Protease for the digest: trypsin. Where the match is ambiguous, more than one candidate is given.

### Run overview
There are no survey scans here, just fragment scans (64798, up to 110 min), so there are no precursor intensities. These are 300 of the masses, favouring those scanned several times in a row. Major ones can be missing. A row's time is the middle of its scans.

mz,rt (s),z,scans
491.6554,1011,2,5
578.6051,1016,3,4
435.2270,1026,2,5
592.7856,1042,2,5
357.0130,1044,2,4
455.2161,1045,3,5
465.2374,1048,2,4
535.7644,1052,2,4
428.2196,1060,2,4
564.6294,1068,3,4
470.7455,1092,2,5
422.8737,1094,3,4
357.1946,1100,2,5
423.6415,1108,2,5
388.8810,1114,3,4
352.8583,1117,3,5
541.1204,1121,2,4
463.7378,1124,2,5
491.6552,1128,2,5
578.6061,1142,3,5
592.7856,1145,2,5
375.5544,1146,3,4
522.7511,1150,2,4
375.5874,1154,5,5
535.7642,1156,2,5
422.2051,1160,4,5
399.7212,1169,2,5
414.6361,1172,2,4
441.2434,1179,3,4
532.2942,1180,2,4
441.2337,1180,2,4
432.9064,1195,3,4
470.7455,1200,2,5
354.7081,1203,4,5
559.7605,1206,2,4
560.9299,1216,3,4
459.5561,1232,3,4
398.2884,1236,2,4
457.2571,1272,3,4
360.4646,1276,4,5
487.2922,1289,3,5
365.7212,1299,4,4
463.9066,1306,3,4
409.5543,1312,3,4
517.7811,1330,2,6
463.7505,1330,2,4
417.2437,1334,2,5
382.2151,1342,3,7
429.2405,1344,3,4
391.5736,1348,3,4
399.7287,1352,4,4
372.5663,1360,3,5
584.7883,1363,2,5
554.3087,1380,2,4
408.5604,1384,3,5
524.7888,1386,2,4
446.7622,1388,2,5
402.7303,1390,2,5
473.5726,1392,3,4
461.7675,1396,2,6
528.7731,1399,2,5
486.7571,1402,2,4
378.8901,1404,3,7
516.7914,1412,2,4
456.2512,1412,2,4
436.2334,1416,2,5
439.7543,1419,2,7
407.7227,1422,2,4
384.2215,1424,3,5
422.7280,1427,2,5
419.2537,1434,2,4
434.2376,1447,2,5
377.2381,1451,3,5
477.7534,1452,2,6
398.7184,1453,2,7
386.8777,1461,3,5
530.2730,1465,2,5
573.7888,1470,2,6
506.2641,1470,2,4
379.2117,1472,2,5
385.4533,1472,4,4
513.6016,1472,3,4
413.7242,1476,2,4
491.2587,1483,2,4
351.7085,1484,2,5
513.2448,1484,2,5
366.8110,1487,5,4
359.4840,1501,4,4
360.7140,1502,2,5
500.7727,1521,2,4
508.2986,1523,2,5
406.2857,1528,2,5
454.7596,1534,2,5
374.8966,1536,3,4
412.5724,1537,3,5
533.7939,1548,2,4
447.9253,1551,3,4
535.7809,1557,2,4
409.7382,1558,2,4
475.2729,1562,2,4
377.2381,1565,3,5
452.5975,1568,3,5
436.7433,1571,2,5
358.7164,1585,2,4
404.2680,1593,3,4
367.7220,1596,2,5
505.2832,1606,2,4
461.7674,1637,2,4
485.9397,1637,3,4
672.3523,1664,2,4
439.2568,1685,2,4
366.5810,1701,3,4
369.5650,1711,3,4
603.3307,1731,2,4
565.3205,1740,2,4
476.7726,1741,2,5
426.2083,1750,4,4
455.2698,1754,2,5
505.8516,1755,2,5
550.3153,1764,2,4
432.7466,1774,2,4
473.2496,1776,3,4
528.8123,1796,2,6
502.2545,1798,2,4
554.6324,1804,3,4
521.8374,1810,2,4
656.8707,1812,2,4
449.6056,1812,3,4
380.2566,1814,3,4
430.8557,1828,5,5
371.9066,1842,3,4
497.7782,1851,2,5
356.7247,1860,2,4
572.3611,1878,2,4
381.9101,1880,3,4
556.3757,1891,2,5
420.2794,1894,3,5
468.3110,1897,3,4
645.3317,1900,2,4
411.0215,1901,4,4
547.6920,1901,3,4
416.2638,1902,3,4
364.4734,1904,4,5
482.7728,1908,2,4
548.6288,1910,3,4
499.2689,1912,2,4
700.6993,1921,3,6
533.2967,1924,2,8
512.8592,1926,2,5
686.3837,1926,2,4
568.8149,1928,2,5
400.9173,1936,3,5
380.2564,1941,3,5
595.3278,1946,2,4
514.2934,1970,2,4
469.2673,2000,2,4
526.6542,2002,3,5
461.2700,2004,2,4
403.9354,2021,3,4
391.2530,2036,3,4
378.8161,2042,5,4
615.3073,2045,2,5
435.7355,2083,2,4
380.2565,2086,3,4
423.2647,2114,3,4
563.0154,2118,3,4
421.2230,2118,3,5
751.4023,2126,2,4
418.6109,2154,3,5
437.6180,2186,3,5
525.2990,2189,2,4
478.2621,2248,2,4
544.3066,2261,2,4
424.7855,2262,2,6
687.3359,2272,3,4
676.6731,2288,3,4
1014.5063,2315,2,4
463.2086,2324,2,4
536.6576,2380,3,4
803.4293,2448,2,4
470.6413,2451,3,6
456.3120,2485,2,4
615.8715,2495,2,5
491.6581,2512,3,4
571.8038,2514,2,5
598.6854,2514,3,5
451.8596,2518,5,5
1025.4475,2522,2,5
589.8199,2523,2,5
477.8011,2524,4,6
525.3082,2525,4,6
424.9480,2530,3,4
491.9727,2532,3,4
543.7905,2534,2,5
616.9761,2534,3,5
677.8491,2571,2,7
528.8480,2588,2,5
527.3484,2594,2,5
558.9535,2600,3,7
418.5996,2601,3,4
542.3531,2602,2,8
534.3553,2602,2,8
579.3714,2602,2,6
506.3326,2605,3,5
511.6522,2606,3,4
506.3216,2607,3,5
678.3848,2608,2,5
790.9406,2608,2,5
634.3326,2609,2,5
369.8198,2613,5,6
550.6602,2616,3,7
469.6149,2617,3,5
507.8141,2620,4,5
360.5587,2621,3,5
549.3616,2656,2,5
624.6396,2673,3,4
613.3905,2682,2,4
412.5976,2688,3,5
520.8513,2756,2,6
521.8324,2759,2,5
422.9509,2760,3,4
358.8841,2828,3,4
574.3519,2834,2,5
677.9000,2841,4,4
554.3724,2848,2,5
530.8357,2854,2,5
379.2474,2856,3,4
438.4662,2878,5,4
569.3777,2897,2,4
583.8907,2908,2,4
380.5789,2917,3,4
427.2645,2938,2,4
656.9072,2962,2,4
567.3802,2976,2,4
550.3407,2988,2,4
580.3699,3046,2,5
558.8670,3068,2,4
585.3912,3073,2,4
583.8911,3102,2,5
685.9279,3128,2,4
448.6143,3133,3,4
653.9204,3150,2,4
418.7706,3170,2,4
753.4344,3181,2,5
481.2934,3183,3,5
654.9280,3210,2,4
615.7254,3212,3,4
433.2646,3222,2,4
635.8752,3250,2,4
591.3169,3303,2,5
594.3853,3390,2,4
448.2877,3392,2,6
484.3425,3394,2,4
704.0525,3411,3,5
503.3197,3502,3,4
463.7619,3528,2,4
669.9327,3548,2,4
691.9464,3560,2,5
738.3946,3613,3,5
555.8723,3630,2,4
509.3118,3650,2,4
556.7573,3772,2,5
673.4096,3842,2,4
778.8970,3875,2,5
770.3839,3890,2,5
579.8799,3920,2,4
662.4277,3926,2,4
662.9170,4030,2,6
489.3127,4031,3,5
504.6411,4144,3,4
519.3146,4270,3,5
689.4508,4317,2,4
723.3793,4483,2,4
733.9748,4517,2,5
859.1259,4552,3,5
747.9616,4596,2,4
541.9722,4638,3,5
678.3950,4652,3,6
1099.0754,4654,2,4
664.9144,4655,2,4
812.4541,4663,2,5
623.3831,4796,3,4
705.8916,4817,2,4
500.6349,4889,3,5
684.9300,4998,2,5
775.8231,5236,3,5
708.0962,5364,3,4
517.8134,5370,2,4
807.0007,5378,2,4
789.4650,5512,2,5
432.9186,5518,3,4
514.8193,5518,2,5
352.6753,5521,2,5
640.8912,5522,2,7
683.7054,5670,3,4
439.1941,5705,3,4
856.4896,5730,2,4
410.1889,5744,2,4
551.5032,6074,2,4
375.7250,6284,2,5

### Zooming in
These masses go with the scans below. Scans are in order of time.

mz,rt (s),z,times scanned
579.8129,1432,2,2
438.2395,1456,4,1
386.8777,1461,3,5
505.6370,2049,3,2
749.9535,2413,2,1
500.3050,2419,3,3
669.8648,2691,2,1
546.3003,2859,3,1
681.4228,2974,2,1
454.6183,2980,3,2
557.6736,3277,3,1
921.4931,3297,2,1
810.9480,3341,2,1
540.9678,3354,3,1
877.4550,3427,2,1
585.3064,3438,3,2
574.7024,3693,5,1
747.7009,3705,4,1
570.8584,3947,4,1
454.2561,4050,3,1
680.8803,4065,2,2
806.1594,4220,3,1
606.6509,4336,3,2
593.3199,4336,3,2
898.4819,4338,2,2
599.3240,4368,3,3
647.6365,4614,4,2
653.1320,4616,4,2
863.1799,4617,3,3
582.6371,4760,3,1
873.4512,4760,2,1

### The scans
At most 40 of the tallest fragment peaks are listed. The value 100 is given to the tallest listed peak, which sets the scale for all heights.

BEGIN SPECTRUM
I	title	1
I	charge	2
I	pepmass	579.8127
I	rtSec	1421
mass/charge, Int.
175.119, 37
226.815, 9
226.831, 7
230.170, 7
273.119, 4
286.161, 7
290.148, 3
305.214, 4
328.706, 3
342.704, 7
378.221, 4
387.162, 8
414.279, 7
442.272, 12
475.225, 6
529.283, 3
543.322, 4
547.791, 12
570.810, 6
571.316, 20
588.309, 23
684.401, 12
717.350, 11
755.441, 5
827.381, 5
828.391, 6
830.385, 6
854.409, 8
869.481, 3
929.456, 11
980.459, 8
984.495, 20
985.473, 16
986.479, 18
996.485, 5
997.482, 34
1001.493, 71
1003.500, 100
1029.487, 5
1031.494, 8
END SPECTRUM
Peak labels:
- y1, 175.119
- y2-NH3, 273.119
- y2, 290.148
- cleaved tag, 305.214
- b4²⁺, 378.221
- y3-NH3, 387.162
- a1, 414.279
- b1, 442.272
- y4, 475.225
- a2, 543.322
- precursor-H2O²⁺, 570.810
- b2, 571.316
- y5, 588.309
- b3, 684.401
- y6, 717.350
- b4, 755.441
- b5, 869.481
- b6, 984.495
Proposed sequence: (tmtpro)-HELANDR
How sure: confident, 99%

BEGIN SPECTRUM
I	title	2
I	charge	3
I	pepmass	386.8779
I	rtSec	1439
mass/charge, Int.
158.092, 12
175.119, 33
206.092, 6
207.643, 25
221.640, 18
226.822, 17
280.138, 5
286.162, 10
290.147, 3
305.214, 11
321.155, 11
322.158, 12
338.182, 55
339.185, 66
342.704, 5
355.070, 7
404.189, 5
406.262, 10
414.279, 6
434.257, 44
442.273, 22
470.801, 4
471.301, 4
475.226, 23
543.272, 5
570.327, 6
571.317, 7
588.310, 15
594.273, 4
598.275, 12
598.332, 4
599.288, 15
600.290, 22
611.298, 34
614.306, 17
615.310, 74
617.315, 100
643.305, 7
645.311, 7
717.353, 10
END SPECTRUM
Same neutral mass as scan 1, in a different charge state and at about the same time. Shared peaks include that scan's b1, b2, y1, y2, y4, y5 and y6.
Peak labels:
- y1-NH3, 158.092
- y1, 175.119
- b1²⁺, 221.640
- b2²⁺, 286.162
- y2, 290.147
- cleaved tag, 305.214
- b3²⁺, 342.704
- y3, 404.189
- a1, 414.279
- b1, 442.273
- y4, 475.226
- b2, 571.317
- y5, 588.310
- y6, 717.353
Proposed sequence: (tmtpro)-HELANDR
How sure: confident, 99%

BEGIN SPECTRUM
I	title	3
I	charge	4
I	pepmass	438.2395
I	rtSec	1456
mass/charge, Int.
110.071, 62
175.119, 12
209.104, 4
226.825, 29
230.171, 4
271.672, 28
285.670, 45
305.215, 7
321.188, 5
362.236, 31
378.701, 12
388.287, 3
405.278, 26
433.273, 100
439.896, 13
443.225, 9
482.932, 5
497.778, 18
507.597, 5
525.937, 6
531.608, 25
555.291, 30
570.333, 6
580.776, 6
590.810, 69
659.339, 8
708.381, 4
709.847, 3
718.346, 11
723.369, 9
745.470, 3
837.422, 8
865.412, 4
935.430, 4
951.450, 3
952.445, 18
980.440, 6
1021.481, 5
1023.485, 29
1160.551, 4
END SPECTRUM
Peak labels:
- H immonium, 110.071
- y1, 175.119
- AH internal, 209.104
- b3²⁺, 285.670
- cleaved tag, 305.215
- b4²⁺, 321.188
- b1, 362.236
- b5²⁺, 378.701
- a2, 405.278
- b2, 433.273
- y8³⁺, 439.896
- b6²⁺, 443.225
- b8³⁺, 482.932
- y5²⁺, 497.778
- y6²⁺, 555.291
- b3, 570.333
- y7²⁺, 590.810
- y8²⁺, 659.339
Proposed sequence: (tmtpro)-GAHADEQ(deam)K(tmtpro)ER
How sure: probable, 95%

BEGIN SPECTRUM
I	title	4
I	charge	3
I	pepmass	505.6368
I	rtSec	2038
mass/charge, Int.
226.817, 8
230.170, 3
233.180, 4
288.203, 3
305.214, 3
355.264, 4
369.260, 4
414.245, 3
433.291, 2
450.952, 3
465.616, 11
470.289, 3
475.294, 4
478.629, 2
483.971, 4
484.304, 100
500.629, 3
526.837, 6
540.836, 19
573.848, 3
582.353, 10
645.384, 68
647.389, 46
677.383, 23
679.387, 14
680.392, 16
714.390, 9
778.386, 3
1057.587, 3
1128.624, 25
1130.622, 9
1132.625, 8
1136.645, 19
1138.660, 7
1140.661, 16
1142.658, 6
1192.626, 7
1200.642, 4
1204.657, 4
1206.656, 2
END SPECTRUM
Peak labels:
- y2, 288.203
- cleaved tag, 305.214
- b1²⁺, 369.260
- b3²⁺, 433.291
- precursor-CH4SO³⁺, 484.304
- b6²⁺, 540.836
- y8-CH4SO, 714.390
- y8, 778.386
Proposed sequence: (tmtpro)-K(tmtpro)GASGAM(ox)IR
How sure: probable, 90%

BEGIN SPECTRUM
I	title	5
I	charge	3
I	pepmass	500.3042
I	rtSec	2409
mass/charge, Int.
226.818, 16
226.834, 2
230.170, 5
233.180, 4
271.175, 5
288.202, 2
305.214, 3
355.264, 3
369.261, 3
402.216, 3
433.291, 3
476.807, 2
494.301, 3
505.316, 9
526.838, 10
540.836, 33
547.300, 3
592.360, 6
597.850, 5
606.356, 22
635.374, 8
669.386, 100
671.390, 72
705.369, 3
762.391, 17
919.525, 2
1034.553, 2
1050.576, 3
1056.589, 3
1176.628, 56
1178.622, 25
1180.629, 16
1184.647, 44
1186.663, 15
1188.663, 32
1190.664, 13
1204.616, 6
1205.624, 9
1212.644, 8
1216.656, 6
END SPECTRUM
Against scan 4, this peptide measures about 16.00 Da lighter. The peaks in common include scan 4's b1²⁺, b3²⁺, b6²⁺ and y2. Moved by the same mass: that scan's y8 to 762.391.
Peak labels:
- y2-NH3, 271.175
- y2, 288.202
- cleaved tag, 305.214
- b1²⁺, 369.261
- y3-NH3, 402.216
- b3²⁺, 433.291
- b4²⁺, 476.807
- precursor-H2O³⁺, 494.301
- b5²⁺, 505.316
- b6²⁺, 540.836
- y5, 547.300
- b7²⁺, 606.356
- y7, 705.369
- y8, 762.391
Proposed sequence: (tmtpro)-K(tmtpro)GASGAMIR
How sure: confident, 99%

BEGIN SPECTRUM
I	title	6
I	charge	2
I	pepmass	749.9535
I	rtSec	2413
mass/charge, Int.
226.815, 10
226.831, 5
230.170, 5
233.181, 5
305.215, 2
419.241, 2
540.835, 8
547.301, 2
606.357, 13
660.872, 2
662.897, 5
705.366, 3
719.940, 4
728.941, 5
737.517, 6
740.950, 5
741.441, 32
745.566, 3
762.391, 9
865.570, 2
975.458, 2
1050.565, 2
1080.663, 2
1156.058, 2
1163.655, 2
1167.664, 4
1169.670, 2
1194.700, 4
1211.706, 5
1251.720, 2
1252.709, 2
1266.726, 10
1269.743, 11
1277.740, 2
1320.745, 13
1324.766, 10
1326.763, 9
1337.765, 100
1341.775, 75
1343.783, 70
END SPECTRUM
The same neutral mass as scan 5, in a different charge state and at about the same time. Shared peaks include that scan's b6²⁺, b7²⁺, y5, y7 and y8.
Peak labels:
- cleaved tag, 305.215
- y3, 419.241
- b6²⁺, 540.835
- y5, 547.301
- b7²⁺, 606.357
- b8²⁺, 662.897
- y7, 705.366
- b1, 737.517
- precursor-H2O²⁺, 740.950
- precursor-NH3²⁺, 741.441
- y8, 762.391
- b3, 865.570
- b6, 1080.663
- b7, 1211.706
- b8, 1324.766
Proposed sequence: (tmtpro)-K(tmtpro)GASGAMIR
How sure: confident, 99%

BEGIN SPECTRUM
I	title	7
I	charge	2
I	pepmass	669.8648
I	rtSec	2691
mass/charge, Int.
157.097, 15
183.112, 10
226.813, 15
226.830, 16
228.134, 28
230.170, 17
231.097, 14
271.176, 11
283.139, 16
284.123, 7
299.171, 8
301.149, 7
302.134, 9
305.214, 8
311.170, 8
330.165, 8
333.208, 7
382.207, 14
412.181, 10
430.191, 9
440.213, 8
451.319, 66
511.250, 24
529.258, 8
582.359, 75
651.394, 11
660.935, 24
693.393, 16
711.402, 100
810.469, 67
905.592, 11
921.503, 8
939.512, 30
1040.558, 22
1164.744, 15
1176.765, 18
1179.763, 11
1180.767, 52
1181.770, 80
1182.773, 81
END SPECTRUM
Peak labels:
- b2, 157.097
- b3, 228.134
- TE internal, 231.097
- a4, 271.176
- ATE-H2O internal, 284.123
- b4, 299.171
- GAAT internal, 301.149
- ATE internal, 302.134
- cleaved tag, 305.214
- TEV internal, 330.165
- b5-H2O, 382.207
- y1, 451.319
- b6-H2O, 511.250
- b6, 529.258
- y2, 582.359
- y3-H2O, 693.393
- y3, 711.402
- y4, 810.469
- y5-H2O, 921.503
- y5, 939.512
- y6, 1040.558
Proposed sequence: VGAATEVEMK(tmtpro)
How sure: confident, 99%

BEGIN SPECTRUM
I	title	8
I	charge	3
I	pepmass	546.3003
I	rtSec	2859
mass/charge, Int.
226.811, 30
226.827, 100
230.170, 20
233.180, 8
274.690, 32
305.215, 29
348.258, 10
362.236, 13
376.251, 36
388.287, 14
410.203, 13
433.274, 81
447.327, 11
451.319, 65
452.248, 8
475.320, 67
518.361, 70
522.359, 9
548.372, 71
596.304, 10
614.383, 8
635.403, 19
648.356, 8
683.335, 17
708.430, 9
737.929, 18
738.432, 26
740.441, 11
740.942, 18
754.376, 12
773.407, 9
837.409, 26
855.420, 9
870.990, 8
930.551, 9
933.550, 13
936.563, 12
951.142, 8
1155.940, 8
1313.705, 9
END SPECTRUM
Peak labels:
- y2²⁺, 274.690
- cleaved tag, 305.215
- y1, 451.319
- b1, 452.248
- y2, 548.372
- b3, 596.304
- y3, 635.403
- b4, 683.335
- b5, 754.376
- b6-H2O, 837.409
- b6, 855.420
Proposed sequence: (tmtpro)-M(ox)SGSATFSPK(tmtpro)
How sure: confident, 99%

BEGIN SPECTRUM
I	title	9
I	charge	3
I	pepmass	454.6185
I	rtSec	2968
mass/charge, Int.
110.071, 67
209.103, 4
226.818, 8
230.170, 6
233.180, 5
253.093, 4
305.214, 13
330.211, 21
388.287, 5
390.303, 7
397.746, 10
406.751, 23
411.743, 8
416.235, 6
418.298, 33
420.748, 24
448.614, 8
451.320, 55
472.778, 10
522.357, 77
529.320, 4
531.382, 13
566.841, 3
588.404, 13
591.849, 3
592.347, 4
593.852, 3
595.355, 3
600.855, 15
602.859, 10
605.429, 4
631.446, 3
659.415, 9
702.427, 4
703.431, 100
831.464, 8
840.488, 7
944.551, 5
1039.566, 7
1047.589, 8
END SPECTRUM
Peak labels:
- H immonium, 110.071
- HA internal, 209.103
- DH internal, 253.093
- cleaved tag, 305.214
- y3²⁺, 330.211
- a1, 390.303
- b5-H2O²⁺, 411.743
- y5²⁺, 416.235
- b1, 418.298
- b5²⁺, 420.748
- precursor-H2O³⁺, 448.614
- y1, 451.320
- y6²⁺, 472.778
- y2, 522.357
- b2, 531.382
- b3, 588.404
- y3, 659.415
- b4, 703.431
- y5, 831.464
- b5, 840.488
- y6, 944.551
Proposed sequence: (tmtpro)-LLGDHAK(tmtpro)
How sure: confident, 99%

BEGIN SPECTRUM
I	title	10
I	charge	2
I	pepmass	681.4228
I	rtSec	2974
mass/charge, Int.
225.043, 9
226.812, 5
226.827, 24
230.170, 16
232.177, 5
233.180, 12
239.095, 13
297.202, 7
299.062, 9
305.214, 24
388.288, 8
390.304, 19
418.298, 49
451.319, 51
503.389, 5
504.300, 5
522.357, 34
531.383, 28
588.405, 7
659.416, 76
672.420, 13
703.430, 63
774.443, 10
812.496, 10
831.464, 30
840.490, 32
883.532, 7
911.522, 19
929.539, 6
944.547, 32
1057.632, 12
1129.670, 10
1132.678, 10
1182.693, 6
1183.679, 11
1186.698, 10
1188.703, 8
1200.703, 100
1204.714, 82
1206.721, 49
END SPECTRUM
Same neutral mass as scan 9, in a different charge state and at about the same time. The peaks in common include that scan's b3, b4, b5, y1, y2, y3, y5 and y6.
Peak labels:
- cleaved tag, 305.214
- a1, 390.304
- b1, 418.298
- y1, 451.319
- a2, 503.389
- y2, 522.357
- b2, 531.383
- b3, 588.405
- y3, 659.416
- precursor-H2O²⁺, 672.420
- b4, 703.430
- y4, 774.443
- a5, 812.496
- y5, 831.464
- b5, 840.490
- a6, 883.532
- b6, 911.522
- y6, 944.547
Proposed sequence: (tmtpro)-LLGDHAK(tmtpro)
How sure: confident, 99%

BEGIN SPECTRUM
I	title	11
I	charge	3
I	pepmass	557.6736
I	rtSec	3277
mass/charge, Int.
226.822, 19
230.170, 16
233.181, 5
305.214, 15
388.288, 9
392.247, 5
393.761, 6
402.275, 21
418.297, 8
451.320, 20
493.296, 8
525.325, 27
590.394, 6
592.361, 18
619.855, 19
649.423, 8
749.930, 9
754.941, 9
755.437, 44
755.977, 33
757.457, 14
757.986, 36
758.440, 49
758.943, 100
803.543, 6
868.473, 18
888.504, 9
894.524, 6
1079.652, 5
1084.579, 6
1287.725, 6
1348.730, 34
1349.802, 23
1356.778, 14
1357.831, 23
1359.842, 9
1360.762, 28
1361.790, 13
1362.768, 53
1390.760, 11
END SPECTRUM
Peak labels:
- cleaved tag, 305.214
- b1, 392.247
- y4-NH3²⁺, 393.761
- y4²⁺, 402.275
- y1, 451.320
- b2, 493.296
- y2-NH3, 590.394
- b3, 592.361
- y4, 803.543
- b5, 868.473
- y6, 1079.652
Proposed sequence: (tmtpro)-STVFEPVRK(tmtpro)
How sure: likely, 75%

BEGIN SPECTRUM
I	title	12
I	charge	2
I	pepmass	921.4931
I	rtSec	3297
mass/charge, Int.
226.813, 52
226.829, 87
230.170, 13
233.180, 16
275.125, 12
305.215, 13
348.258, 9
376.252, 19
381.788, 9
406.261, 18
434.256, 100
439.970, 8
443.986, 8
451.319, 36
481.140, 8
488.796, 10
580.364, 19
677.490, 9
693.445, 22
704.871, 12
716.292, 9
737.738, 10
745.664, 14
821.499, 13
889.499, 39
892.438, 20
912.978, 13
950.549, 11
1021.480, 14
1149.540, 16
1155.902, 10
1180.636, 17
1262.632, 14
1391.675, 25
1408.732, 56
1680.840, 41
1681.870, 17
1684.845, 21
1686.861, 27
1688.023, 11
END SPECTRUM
Peak labels:
- cleaved tag, 305.215
- a1, 406.261
- b1, 434.256
- y1, 451.319
- y2, 580.364
- y3, 693.445
- y9²⁺, 704.871
- PMTEEQ internal, 716.292
- y4, 821.499
- b5, 892.438
- precursor-NH3²⁺, 912.978
- y5, 950.549
- b6, 1021.480
- b7, 1149.540
- y7, 1180.636
- b8, 1262.632
- b9, 1391.675
- y9, 1408.732
Proposed sequence: (tmtpro)-EPMTEEQLEK(tmtpro)
How sure: confident, 99%

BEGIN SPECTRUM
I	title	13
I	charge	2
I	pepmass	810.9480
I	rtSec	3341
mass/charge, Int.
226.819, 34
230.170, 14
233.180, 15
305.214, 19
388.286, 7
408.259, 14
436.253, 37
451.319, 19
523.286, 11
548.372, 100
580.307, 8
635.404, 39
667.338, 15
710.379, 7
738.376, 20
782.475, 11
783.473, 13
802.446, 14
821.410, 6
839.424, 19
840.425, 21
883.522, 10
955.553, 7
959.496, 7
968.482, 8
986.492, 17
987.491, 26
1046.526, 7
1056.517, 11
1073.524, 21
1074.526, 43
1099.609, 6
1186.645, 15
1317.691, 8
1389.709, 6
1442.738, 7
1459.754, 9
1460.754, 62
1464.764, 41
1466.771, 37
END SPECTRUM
Compared with scan 8, the neutral mass is about 16.00 Da lighter. Recurring here: that scan's y1, y2 and y3. Shifted by that mass: scan 8's b1 to 436.253, b3 to 580.307, b4 to 667.338, b5 to 738.376, b6 to 839.424.
Peak labels:
- cleaved tag, 305.214
- a1, 408.259
- b1, 436.253
- y1, 451.319
- b2, 523.286
- y2, 548.372
- b3, 580.307
- y3, 635.404
- b4, 667.338
- a5, 710.379
- b5, 738.376
- y4, 782.475
- b6-H2O, 821.410
- b6, 839.424
- y5, 883.522
- b7-H2O, 968.482
- b7, 986.492
- b8, 1073.524
Proposed sequence: (tmtpro)-MSGSATFSPK(tmtpro)
How sure: confident, 99%

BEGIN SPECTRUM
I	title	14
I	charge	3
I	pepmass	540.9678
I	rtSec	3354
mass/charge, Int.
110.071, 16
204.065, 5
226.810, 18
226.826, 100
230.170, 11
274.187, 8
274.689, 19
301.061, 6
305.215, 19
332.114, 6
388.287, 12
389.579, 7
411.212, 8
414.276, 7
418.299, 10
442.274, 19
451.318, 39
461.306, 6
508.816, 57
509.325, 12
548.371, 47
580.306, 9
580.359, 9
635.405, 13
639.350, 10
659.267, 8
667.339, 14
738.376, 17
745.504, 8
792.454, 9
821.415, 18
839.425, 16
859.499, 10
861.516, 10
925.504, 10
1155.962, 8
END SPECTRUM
Same neutral mass as scan 13, at another charge and at about the same time. Shared peaks include that scan's b3, b4, b5, b6, y1, y2 and y3.
Peak labels:
- y2²⁺, 274.689
- cleaved tag, 305.215
- y1, 451.318
- y2, 548.371
- b3, 580.306
- y3, 635.405
- b4, 667.339
- b5, 738.376
- b6-H2O, 821.415
- b6, 839.425
Proposed sequence: (tmtpro)-MSGSATFSPK(tmtpro)
How sure: confident, 99%

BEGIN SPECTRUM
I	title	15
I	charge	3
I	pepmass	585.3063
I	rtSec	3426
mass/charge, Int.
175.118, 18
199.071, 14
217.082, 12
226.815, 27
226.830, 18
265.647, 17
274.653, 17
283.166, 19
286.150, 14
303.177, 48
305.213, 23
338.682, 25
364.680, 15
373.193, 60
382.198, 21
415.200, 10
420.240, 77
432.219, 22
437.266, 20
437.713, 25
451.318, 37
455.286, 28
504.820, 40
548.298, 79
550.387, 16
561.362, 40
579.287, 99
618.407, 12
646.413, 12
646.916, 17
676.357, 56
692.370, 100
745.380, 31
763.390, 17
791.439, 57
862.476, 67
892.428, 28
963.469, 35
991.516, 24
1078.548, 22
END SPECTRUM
Peak labels:
- y1, 175.118
- SQ(deam)-H2O internal, 199.071
- SQ(deam) internal, 217.082
- y2-NH3, 286.150
- y2, 303.177
- cleaved tag, 305.213
- b1, 420.240
- y3, 432.219
- b2, 548.298
- y4, 579.287
- b3, 676.357
- y5, 692.370
- b4-H2O, 745.380
- b4, 763.390
- y6, 791.439
- y7, 862.476
- b5, 892.428
- b6, 963.469
- y8, 991.516
- y9, 1078.548
Proposed sequence: (tmtpro)-DQQSQ(deam)AVLFEQR
How sure: confident, 99%

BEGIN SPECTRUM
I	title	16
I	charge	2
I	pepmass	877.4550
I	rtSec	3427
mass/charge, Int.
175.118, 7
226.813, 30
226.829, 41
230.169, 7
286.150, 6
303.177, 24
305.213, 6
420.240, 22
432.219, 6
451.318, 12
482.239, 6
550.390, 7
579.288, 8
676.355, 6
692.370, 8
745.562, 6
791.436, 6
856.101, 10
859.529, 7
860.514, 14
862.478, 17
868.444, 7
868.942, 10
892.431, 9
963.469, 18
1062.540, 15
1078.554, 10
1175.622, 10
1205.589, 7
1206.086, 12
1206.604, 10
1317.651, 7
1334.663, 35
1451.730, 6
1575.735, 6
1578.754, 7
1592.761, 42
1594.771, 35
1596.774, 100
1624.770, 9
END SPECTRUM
Same neutral mass as scan 15, in a different charge state and at about the same time. Recurring here: scan 15's y1, y2, y3, y4, y5, y6, y7 and y9.
Peak labels:
- y1, 175.118
- y2-NH3, 286.150
- y2, 303.177
- cleaved tag, 305.213
- b1, 420.240
- y3, 432.219
- y4, 579.288
- b3, 676.355
- y5, 692.370
- y6, 791.436
- y7, 862.478
- precursor-H2O²⁺, 868.444
- precursor-NH3²⁺, 868.942
- b5, 892.431
- b6, 963.469
- b7, 1062.540
- y9, 1078.554
- b8, 1175.622
- y10, 1206.604
- y11-NH3, 1317.651
- y11, 1334.663
- b10, 1451.730
Proposed sequence: (tmtpro)-DQQSQ(deam)AVLFEQR
How sure: confident, 98%

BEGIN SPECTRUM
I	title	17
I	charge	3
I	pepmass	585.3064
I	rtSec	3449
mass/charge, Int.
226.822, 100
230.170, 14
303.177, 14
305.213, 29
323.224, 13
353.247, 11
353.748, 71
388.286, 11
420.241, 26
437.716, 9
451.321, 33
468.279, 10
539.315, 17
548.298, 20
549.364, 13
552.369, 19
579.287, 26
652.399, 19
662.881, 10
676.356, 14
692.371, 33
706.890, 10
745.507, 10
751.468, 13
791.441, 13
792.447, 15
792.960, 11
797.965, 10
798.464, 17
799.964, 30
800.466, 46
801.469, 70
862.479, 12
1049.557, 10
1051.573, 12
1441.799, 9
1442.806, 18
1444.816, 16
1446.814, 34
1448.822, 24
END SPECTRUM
Same precursor as scan 15 and at about the same time. Shared peaks include that scan's b1, b2, b3, y2, y4, y5, y6 and y7.
Peak labels:
- y2, 303.177
- cleaved tag, 305.213
- b1, 420.241
- b2, 548.298
- y4, 579.287
- b3, 676.356
- y5, 692.371
- y6, 791.441
- y7, 862.479
Proposed sequence: (tmtpro)-DQQSQ(deam)AVLFEQR
How sure: probable, 85%

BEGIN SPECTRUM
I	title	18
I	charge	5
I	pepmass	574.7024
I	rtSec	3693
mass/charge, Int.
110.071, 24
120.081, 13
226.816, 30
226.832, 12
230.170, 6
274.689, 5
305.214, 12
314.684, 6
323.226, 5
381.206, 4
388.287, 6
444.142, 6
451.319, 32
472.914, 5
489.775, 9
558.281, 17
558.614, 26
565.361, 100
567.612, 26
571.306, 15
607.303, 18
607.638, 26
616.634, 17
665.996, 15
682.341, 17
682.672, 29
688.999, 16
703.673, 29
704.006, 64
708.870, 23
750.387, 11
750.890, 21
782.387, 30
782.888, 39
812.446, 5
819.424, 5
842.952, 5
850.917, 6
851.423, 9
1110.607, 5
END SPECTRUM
Peak labels:
- H immonium, 110.071
- F immonium, 120.081
- cleaved tag, 305.214
- b7³⁺, 381.206
- y1, 451.319
- b10³⁺, 472.914
- b6²⁺, 489.775
- y2, 565.361
- b12³⁺, 567.612
- b7²⁺, 571.306
- b13³⁺, 616.634
- b15³⁺, 703.673
- b15³⁺ iso1, 704.006
- b10²⁺, 708.870
- b11²⁺, 782.387
- b11²⁺ iso1, 782.888
- b12²⁺, 850.917
- b12²⁺ iso1, 851.423
Proposed sequence: (tmtpro)-GHPRPEYFAGM(ox)HFFNPVNK(tmtpro)
How sure: confident, 99%

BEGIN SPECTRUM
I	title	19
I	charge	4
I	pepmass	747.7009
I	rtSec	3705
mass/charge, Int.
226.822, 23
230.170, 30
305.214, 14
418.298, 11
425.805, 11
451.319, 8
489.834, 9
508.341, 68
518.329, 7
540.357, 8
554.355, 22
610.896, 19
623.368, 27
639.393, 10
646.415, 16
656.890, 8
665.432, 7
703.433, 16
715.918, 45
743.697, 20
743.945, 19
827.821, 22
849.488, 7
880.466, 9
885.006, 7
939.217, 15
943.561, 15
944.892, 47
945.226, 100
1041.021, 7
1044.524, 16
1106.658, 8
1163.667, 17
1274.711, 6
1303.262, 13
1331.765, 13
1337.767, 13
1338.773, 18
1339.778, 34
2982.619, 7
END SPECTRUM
Peak labels:
- cleaved tag, 305.214
- b1, 418.298
- b2²⁺, 425.805
- y1, 451.319
- b3²⁺, 489.834
- y2, 508.341
- b4²⁺, 554.355
- b5²⁺, 610.896
- b6²⁺, 646.415
- b7²⁺, 703.433
Proposed sequence: (tmtpro)-LK(tmtpro)QELANGTLK(tmtpro)QENGK(tmtpro)
How sure: probable, 90%

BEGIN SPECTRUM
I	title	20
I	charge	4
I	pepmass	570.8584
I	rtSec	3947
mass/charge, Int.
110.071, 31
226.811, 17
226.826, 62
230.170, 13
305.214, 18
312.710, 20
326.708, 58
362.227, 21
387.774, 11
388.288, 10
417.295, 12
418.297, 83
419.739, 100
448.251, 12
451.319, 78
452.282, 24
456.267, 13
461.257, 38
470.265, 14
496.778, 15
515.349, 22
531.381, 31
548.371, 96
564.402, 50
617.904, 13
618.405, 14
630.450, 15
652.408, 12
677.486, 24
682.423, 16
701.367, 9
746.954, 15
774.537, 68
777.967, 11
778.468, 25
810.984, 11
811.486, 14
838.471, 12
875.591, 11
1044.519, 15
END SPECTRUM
Peak labels:
- cleaved tag, 305.214
- b1, 418.297
- y1, 451.319
- b2, 531.381
- y2, 548.371
- b6²⁺, 617.904
- b6²⁺ iso1, 618.405
- b3, 630.450
- b7²⁺, 682.423
Proposed sequence: (tmtpro)-LLVN(deam)GK(tmtpro)EQQIPK(tmtpro)
How sure: probable, 95%

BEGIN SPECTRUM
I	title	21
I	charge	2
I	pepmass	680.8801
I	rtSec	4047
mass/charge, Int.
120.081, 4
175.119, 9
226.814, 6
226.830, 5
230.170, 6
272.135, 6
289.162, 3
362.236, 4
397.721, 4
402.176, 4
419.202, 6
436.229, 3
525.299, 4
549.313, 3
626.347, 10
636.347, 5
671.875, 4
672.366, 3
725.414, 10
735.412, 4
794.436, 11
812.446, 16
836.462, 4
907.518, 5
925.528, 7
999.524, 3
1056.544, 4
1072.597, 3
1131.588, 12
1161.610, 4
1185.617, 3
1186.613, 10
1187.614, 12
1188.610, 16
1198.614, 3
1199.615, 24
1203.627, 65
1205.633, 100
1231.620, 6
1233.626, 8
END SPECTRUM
Peak labels:
- F immonium, 120.081
- y1, 175.119
- y2-NH3, 272.135
- y2, 289.162
- b1, 362.236
- y3-NH3, 419.202
- y3, 436.229
- b2, 525.299
- y4, 549.313
- b3, 626.347
- y5, 636.347
- precursor-H2O²⁺, 671.875
- precursor-NH3²⁺, 672.366
- b4, 725.414
- y6, 735.412
- b5-H2O, 794.436
- b5, 812.446
- y7, 836.462
- b6-H2O, 907.518
- b6, 925.528
- y8, 999.524
- b7, 1072.597
Proposed sequence: (tmtpro)-GYTVSIFNR
How sure: confident, 99%

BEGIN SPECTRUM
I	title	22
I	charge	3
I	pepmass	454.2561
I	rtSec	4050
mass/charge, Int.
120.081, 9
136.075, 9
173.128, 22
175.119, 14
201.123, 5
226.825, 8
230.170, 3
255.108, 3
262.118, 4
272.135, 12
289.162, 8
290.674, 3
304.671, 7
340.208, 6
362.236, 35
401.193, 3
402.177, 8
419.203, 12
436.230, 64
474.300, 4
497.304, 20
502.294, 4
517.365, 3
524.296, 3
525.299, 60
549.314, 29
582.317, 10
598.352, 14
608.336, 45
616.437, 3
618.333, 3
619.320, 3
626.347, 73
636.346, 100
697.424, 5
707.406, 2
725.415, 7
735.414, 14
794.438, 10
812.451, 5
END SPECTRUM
The same neutral mass as scan 21, at another charge and at about the same time. The peaks in common include that scan's b4, b5, y1, y2, y3, y4, y5 and y6.
Peak labels:
- F immonium, 120.081
- Y immonium, 136.075
- TV-CO internal, 173.128
- y1, 175.119
- TV internal, 201.123
- FN internal, 262.118
- y2-NH3, 272.135
- y2, 289.162
- b1, 362.236
- y3-NH3, 419.203
- y3, 436.230
- a2, 497.304
- b2, 525.299
- y4, 549.314
- a3, 598.352
- b3-H2O, 608.336
- y5-H2O, 618.333
- y5-NH3, 619.320
- b3, 626.347
- y5, 636.346
- a4, 697.424
- b4-H2O, 707.406
- b4, 725.415
- y6, 735.414
- b5-H2O, 794.438
- b5, 812.451
Proposed sequence: (tmtpro)-GYTVSIFNR
How sure: confident, 99%

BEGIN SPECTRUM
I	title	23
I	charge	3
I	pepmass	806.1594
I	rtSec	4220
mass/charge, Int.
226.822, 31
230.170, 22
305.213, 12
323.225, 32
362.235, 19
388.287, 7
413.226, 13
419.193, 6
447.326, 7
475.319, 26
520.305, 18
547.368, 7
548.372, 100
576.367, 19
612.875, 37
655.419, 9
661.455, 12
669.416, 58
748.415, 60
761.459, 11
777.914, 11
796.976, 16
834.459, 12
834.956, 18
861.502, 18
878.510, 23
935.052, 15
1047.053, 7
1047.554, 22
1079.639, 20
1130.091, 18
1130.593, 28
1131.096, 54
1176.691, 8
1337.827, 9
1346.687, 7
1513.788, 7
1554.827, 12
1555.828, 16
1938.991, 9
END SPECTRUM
Peak labels:
- cleaved tag, 305.213
- PSAY internal, 419.193
- y2, 548.372
- b6²⁺, 612.875
- y3, 661.455
- b7²⁺, 669.416
- b9²⁺, 761.459
- b10²⁺, 796.976
- b11²⁺, 878.510
- b12²⁺, 935.052
- y7, 1079.639
- b7, 1337.827
Proposed sequence: (tmtpro)-TGETVK(tmtpro)IPSAYIPK(tmtpro)
How sure: probable, 90%

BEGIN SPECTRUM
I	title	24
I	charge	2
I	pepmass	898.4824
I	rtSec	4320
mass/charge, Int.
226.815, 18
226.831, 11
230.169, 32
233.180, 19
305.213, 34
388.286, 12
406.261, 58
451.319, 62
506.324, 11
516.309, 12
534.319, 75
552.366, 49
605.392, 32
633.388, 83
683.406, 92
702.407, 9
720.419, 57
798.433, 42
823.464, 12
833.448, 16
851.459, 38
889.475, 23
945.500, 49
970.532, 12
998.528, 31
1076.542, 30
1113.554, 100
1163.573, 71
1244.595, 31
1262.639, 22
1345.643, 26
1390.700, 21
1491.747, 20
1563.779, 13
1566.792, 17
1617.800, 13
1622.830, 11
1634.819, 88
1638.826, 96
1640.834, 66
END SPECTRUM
Peak labels:
- cleaved tag, 305.213
- b1, 406.261
- y1, 451.319
- a2, 506.324
- b2-H2O, 516.309
- b2, 534.319
- y2, 552.366
- a3, 605.392
- b3, 633.388
- y3, 683.406
- b4-H2O, 702.407
- b4, 720.419
- y4, 798.433
- a5, 823.464
- b5-H2O, 833.448
- b5, 851.459
- precursor-H2O²⁺, 889.475
- y5, 945.500
- a6, 970.532
- b6, 998.528
- y6, 1076.542
- b7, 1113.554
- y7, 1163.573
- b8, 1244.595
- y8, 1262.639
- b9, 1345.643
- y9, 1390.700
Proposed sequence: (tmtpro)-TQVSMFDMTK(tmtpro)
How sure: confident, 99%

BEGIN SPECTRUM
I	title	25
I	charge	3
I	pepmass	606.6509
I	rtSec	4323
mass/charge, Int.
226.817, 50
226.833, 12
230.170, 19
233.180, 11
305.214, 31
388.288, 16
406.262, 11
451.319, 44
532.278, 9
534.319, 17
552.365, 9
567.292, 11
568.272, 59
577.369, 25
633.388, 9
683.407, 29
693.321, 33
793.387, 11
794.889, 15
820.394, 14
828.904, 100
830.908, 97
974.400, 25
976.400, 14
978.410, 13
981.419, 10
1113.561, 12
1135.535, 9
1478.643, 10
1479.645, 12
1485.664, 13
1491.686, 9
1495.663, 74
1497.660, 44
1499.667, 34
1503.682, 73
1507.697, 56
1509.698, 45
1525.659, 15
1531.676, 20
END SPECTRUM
Peak labels:
- cleaved tag, 305.214
- b1, 406.262
- y1, 451.319
- b2, 534.319
- y2, 552.365
- b3, 633.388
- y3, 683.407
- b7, 1135.535
Proposed sequence: (tmtpro)-TQVSMFDMTK(tmtpro) with a sodium ion in place of a proton (+21.982 Da); the site is not settled
How sure: possible, 40%

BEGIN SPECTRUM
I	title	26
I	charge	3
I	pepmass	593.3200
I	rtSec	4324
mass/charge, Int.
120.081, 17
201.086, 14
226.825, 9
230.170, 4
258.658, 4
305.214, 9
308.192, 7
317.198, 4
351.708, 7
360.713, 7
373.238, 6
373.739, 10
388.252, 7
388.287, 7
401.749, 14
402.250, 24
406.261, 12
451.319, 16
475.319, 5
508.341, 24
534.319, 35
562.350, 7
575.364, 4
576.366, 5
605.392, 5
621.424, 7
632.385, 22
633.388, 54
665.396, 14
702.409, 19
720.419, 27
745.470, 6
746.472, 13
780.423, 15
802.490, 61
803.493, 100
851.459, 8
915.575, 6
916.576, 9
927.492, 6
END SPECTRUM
Compared with scan 24, the neutral mass is about 18.01 Da lighter. Shared peaks include scan 24's b1, b2, b3, b4, b5 and y1. Moved by the same mass: scan 24's y3 to 665.396, y4 to 780.423, y5 to 927.492.
Peak labels:
- F immonium, 120.081
- cleaved tag, 305.214
- b1, 406.261
- y1, 451.319
- b2, 534.319
- a3, 605.392
- b3, 633.388
- y3, 665.396
- b4-H2O, 702.409
- b4, 720.419
- y4, 780.423
- b5, 851.459
- y5, 927.492
Proposed sequence: (tmtpro)-TQVSMFDMT(-h2o)K(tmtpro)
How sure: probable, 85%

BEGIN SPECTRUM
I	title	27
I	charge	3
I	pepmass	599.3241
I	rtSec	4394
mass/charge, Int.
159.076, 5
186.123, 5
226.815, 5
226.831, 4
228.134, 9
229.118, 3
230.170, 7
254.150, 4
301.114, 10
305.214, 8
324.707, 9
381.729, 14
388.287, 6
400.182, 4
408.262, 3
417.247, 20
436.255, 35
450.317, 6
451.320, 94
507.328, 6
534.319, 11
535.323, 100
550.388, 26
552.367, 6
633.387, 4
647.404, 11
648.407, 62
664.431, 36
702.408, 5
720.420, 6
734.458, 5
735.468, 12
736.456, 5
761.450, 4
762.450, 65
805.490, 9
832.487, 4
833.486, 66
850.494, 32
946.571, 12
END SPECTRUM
The same neutral mass as scan 24, at another charge. Shared peaks include that scan's b2, b3, b4, y1 and y2.
Peak labels:
- cleaved tag, 305.214
- y1, 451.320
- b2, 534.319
- y2, 552.367
- b3, 633.387
- b4-H2O, 702.408
- b4, 720.420
Proposed sequence: (tmtpro)-TQVSMFDMTK(tmtpro)
How sure: confident, 99%

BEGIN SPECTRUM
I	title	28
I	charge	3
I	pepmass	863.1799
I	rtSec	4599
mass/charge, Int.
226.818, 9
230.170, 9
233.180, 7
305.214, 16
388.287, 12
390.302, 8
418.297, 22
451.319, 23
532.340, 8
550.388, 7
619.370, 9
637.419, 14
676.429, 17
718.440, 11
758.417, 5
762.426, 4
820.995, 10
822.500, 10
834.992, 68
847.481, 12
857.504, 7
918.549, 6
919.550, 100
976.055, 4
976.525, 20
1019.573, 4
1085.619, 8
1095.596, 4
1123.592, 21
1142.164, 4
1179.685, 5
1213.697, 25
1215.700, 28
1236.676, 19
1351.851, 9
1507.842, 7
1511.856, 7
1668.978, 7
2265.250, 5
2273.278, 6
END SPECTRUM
Peak labels:
- cleaved tag, 305.214
- a1, 390.302
- b1, 418.297
- y1, 451.319
- b2, 532.340
- y2, 550.388
- b3, 619.370
- y3, 637.419
- y7²⁺, 676.429
- b4, 718.440
- y5, 822.500
- b9²⁺, 834.992
- b5, 847.481
- precursor-NH3³⁺, 857.504
- y6, 919.550
- b12²⁺, 976.055
- b6, 976.525
- b13²⁺, 1019.573
- y14²⁺, 1085.619
- a7, 1095.596
- b7, 1123.592
- b8, 1236.676
- y7, 1351.851
- b9, 1668.978
Proposed sequence: (tmtpro)-INSVEEFIK(tmtpro)PGQSVK(tmtpro)
How sure: confident, 99%

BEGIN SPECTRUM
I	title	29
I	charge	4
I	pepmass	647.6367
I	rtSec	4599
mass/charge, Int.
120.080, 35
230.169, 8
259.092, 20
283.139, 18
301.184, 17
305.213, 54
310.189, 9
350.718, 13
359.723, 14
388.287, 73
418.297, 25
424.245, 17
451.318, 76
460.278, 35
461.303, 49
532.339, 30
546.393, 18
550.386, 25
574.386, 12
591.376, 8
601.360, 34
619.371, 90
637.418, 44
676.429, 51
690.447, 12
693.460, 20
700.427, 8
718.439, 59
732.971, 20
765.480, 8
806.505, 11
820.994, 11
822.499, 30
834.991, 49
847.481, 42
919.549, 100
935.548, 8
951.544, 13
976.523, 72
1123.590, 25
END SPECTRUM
The same neutral mass as scan 28, at another charge and at about the same time. The peaks in common include that scan's b7, b9²⁺, y1, y2, y3, y5, y6 and y7²⁺.
Peak labels:
- F immonium, 120.080
- EE internal, 259.092
- PGQ internal, 283.139
- cleaved tag, 305.213
- b1, 418.297
- y1, 451.318
- y6²⁺, 460.278
- b2, 532.339
- IK(tmtpro) internal, 546.393
- y2, 550.386
- a3, 591.376
- b3-H2O, 601.360
- b3, 619.371
- y3, 637.418
- y7²⁺, 676.429
- a4, 690.447
- FIK(tmtpro) internal, 693.460
- b4-H2O, 700.427
- b4, 718.439
- y8²⁺, 732.971
- y4, 765.480
- y9²⁺, 806.505
- y5, 822.499
- b9²⁺, 834.991
- b5, 847.481
- y6, 919.549
- y11²⁺, 935.548
- b6, 976.523
- b7, 1123.590
Proposed sequence: (tmtpro)-INSVEEFIK(tmtpro)PGQSVK(tmtpro)
How sure: confident, 99%

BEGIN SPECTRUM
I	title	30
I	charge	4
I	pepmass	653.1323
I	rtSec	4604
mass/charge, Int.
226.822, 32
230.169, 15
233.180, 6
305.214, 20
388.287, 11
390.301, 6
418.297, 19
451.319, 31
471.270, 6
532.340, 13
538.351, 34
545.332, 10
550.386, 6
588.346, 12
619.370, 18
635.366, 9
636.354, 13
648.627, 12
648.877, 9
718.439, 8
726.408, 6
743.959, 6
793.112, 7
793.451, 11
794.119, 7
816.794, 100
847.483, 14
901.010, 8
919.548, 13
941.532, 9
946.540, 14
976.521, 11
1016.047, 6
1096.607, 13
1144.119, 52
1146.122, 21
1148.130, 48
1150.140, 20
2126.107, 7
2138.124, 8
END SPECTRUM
Peak labels: -
Proposed sequence: none found

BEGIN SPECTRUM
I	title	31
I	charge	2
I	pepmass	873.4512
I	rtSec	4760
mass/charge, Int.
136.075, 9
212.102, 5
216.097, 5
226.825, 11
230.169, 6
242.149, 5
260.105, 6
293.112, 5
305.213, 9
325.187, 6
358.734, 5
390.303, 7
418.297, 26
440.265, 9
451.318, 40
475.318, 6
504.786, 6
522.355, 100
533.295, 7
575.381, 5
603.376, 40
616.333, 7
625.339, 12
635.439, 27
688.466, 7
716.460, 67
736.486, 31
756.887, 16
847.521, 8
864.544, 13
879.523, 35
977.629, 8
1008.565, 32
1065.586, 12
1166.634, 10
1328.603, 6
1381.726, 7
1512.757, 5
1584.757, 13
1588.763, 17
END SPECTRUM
Peak labels:
- cleaved tag, 305.213
- a1, 390.303
- b1, 418.297
- y11, 1328.603
Proposed sequence: (tmtpro)-LMANFESVNFNR
How sure: possible, 60%
Looks chimeric with: (tmtpro)-IGQIYEGTTNMQLQTIAK(tmtpro) (3+, m/z 873.16): y1 451.318, b2 475.318, y2 522.355, b3 603.376, y3 635.439, b4 716.460, y4 736.486, y5 864.544, b5 879.523, y6 977.629, b6 1008.565, b7 1065.586, b8 1166.634, b10 1381.726

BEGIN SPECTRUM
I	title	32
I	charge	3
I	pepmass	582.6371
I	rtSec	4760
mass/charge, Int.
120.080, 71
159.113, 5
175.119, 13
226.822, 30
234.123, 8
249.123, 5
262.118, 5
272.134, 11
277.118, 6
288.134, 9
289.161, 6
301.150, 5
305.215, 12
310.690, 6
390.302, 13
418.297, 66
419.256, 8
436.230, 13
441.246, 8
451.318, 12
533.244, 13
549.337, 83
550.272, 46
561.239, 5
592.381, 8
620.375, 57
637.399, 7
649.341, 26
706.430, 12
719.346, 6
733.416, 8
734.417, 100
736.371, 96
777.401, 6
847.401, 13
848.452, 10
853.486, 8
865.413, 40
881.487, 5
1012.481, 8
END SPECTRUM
Peak labels:
- F immonium, 120.080
- y1, 175.119
- NF-CO internal, 234.123
- FE-CO internal, 249.123
- NF internal, 262.118
- y2-NH3, 272.134
- FE internal, 277.118
- y2, 289.161
- SVN internal, 301.150
- cleaved tag, 305.215
- a1, 390.302
- b1, 418.297
- y3, 436.230
- y4-NH3, 533.244
- b2, 549.337
- y4, 550.272
- a3, 592.381
- b3, 620.375
- y5, 649.341
- y6-NH3, 719.346
- b4, 734.417
- y6, 736.371
- y7-H2O, 847.401
- a5, 853.486
- y7, 865.413
- b5, 881.487
- y8, 1012.481
Proposed sequence: (tmtpro)-LMANFESVNFNR
How sure: confident, 99%

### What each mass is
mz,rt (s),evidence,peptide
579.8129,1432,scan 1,(tmtpro)-HELANDR
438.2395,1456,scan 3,(tmtpro)-GAHADEQ(deam)K(tmtpro)ER
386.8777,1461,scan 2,(tmtpro)-HELANDR
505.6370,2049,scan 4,(tmtpro)-K(tmtpro)GASGAM(ox)IR
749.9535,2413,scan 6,(tmtpro)-K(tmtpro)GASGAMIR
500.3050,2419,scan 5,(tmtpro)-K(tmtpro)GASGAMIR
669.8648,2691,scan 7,VGAATEVEMK(tmtpro)
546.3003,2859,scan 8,(tmtpro)-M(ox)SGSATFSPK(tmtpro)
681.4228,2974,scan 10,(tmtpro)-LLGDHAK(tmtpro)
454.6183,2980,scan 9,(tmtpro)-LLGDHAK(tmtpro)
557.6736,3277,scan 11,(tmtpro)-STVFEPVRK(tmtpro) (uncertain)
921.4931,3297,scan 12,(tmtpro)-EPMTEEQLEK(tmtpro)
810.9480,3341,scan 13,(tmtpro)-MSGSATFSPK(tmtpro)
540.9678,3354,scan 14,(tmtpro)-MSGSATFSPK(tmtpro)
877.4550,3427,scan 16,(tmtpro)-DQQSQ(deam)AVLFEQR
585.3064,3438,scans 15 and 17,(tmtpro)-DQQSQ(deam)AVLFEQR
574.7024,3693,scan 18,(tmtpro)-GHPRPEYFAGM(ox)HFFNPVNK(tmtpro)
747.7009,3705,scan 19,(tmtpro)-LK(tmtpro)QELANGTLK(tmtpro)QENGK(tmtpro)
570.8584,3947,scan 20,(tmtpro)-LLVN(deam)GK(tmtpro)EQQIPK(tmtpro)
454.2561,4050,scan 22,(tmtpro)-GYTVSIFNR
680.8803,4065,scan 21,(tmtpro)-GYTVSIFNR
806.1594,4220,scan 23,(tmtpro)-TGETVK(tmtpro)IPSAYIPK(tmtpro)
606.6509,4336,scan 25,(tmtpro)-TQVSMFDMTK(tmtpro) with a sodium ion in place of a proton (+21.982 Da) (unlocalised) (only a guess)
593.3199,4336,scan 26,(tmtpro)-TQVSMFDMT(-h2o)K(tmtpro)
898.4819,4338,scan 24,(tmtpro)-TQVSMFDMTK(tmtpro)
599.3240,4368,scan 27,(tmtpro)-TQVSMFDMTK(tmtpro)
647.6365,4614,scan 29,(tmtpro)-INSVEEFIK(tmtpro)PGQSVK(tmtpro)
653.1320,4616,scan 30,no label
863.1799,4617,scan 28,(tmtpro)-INSVEEFIK(tmtpro)PGQSVK(tmtpro)
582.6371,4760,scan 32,(tmtpro)-LMANFESVNFNR
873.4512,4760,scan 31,(tmtpro)-LMANFESVNFNR (uncertain)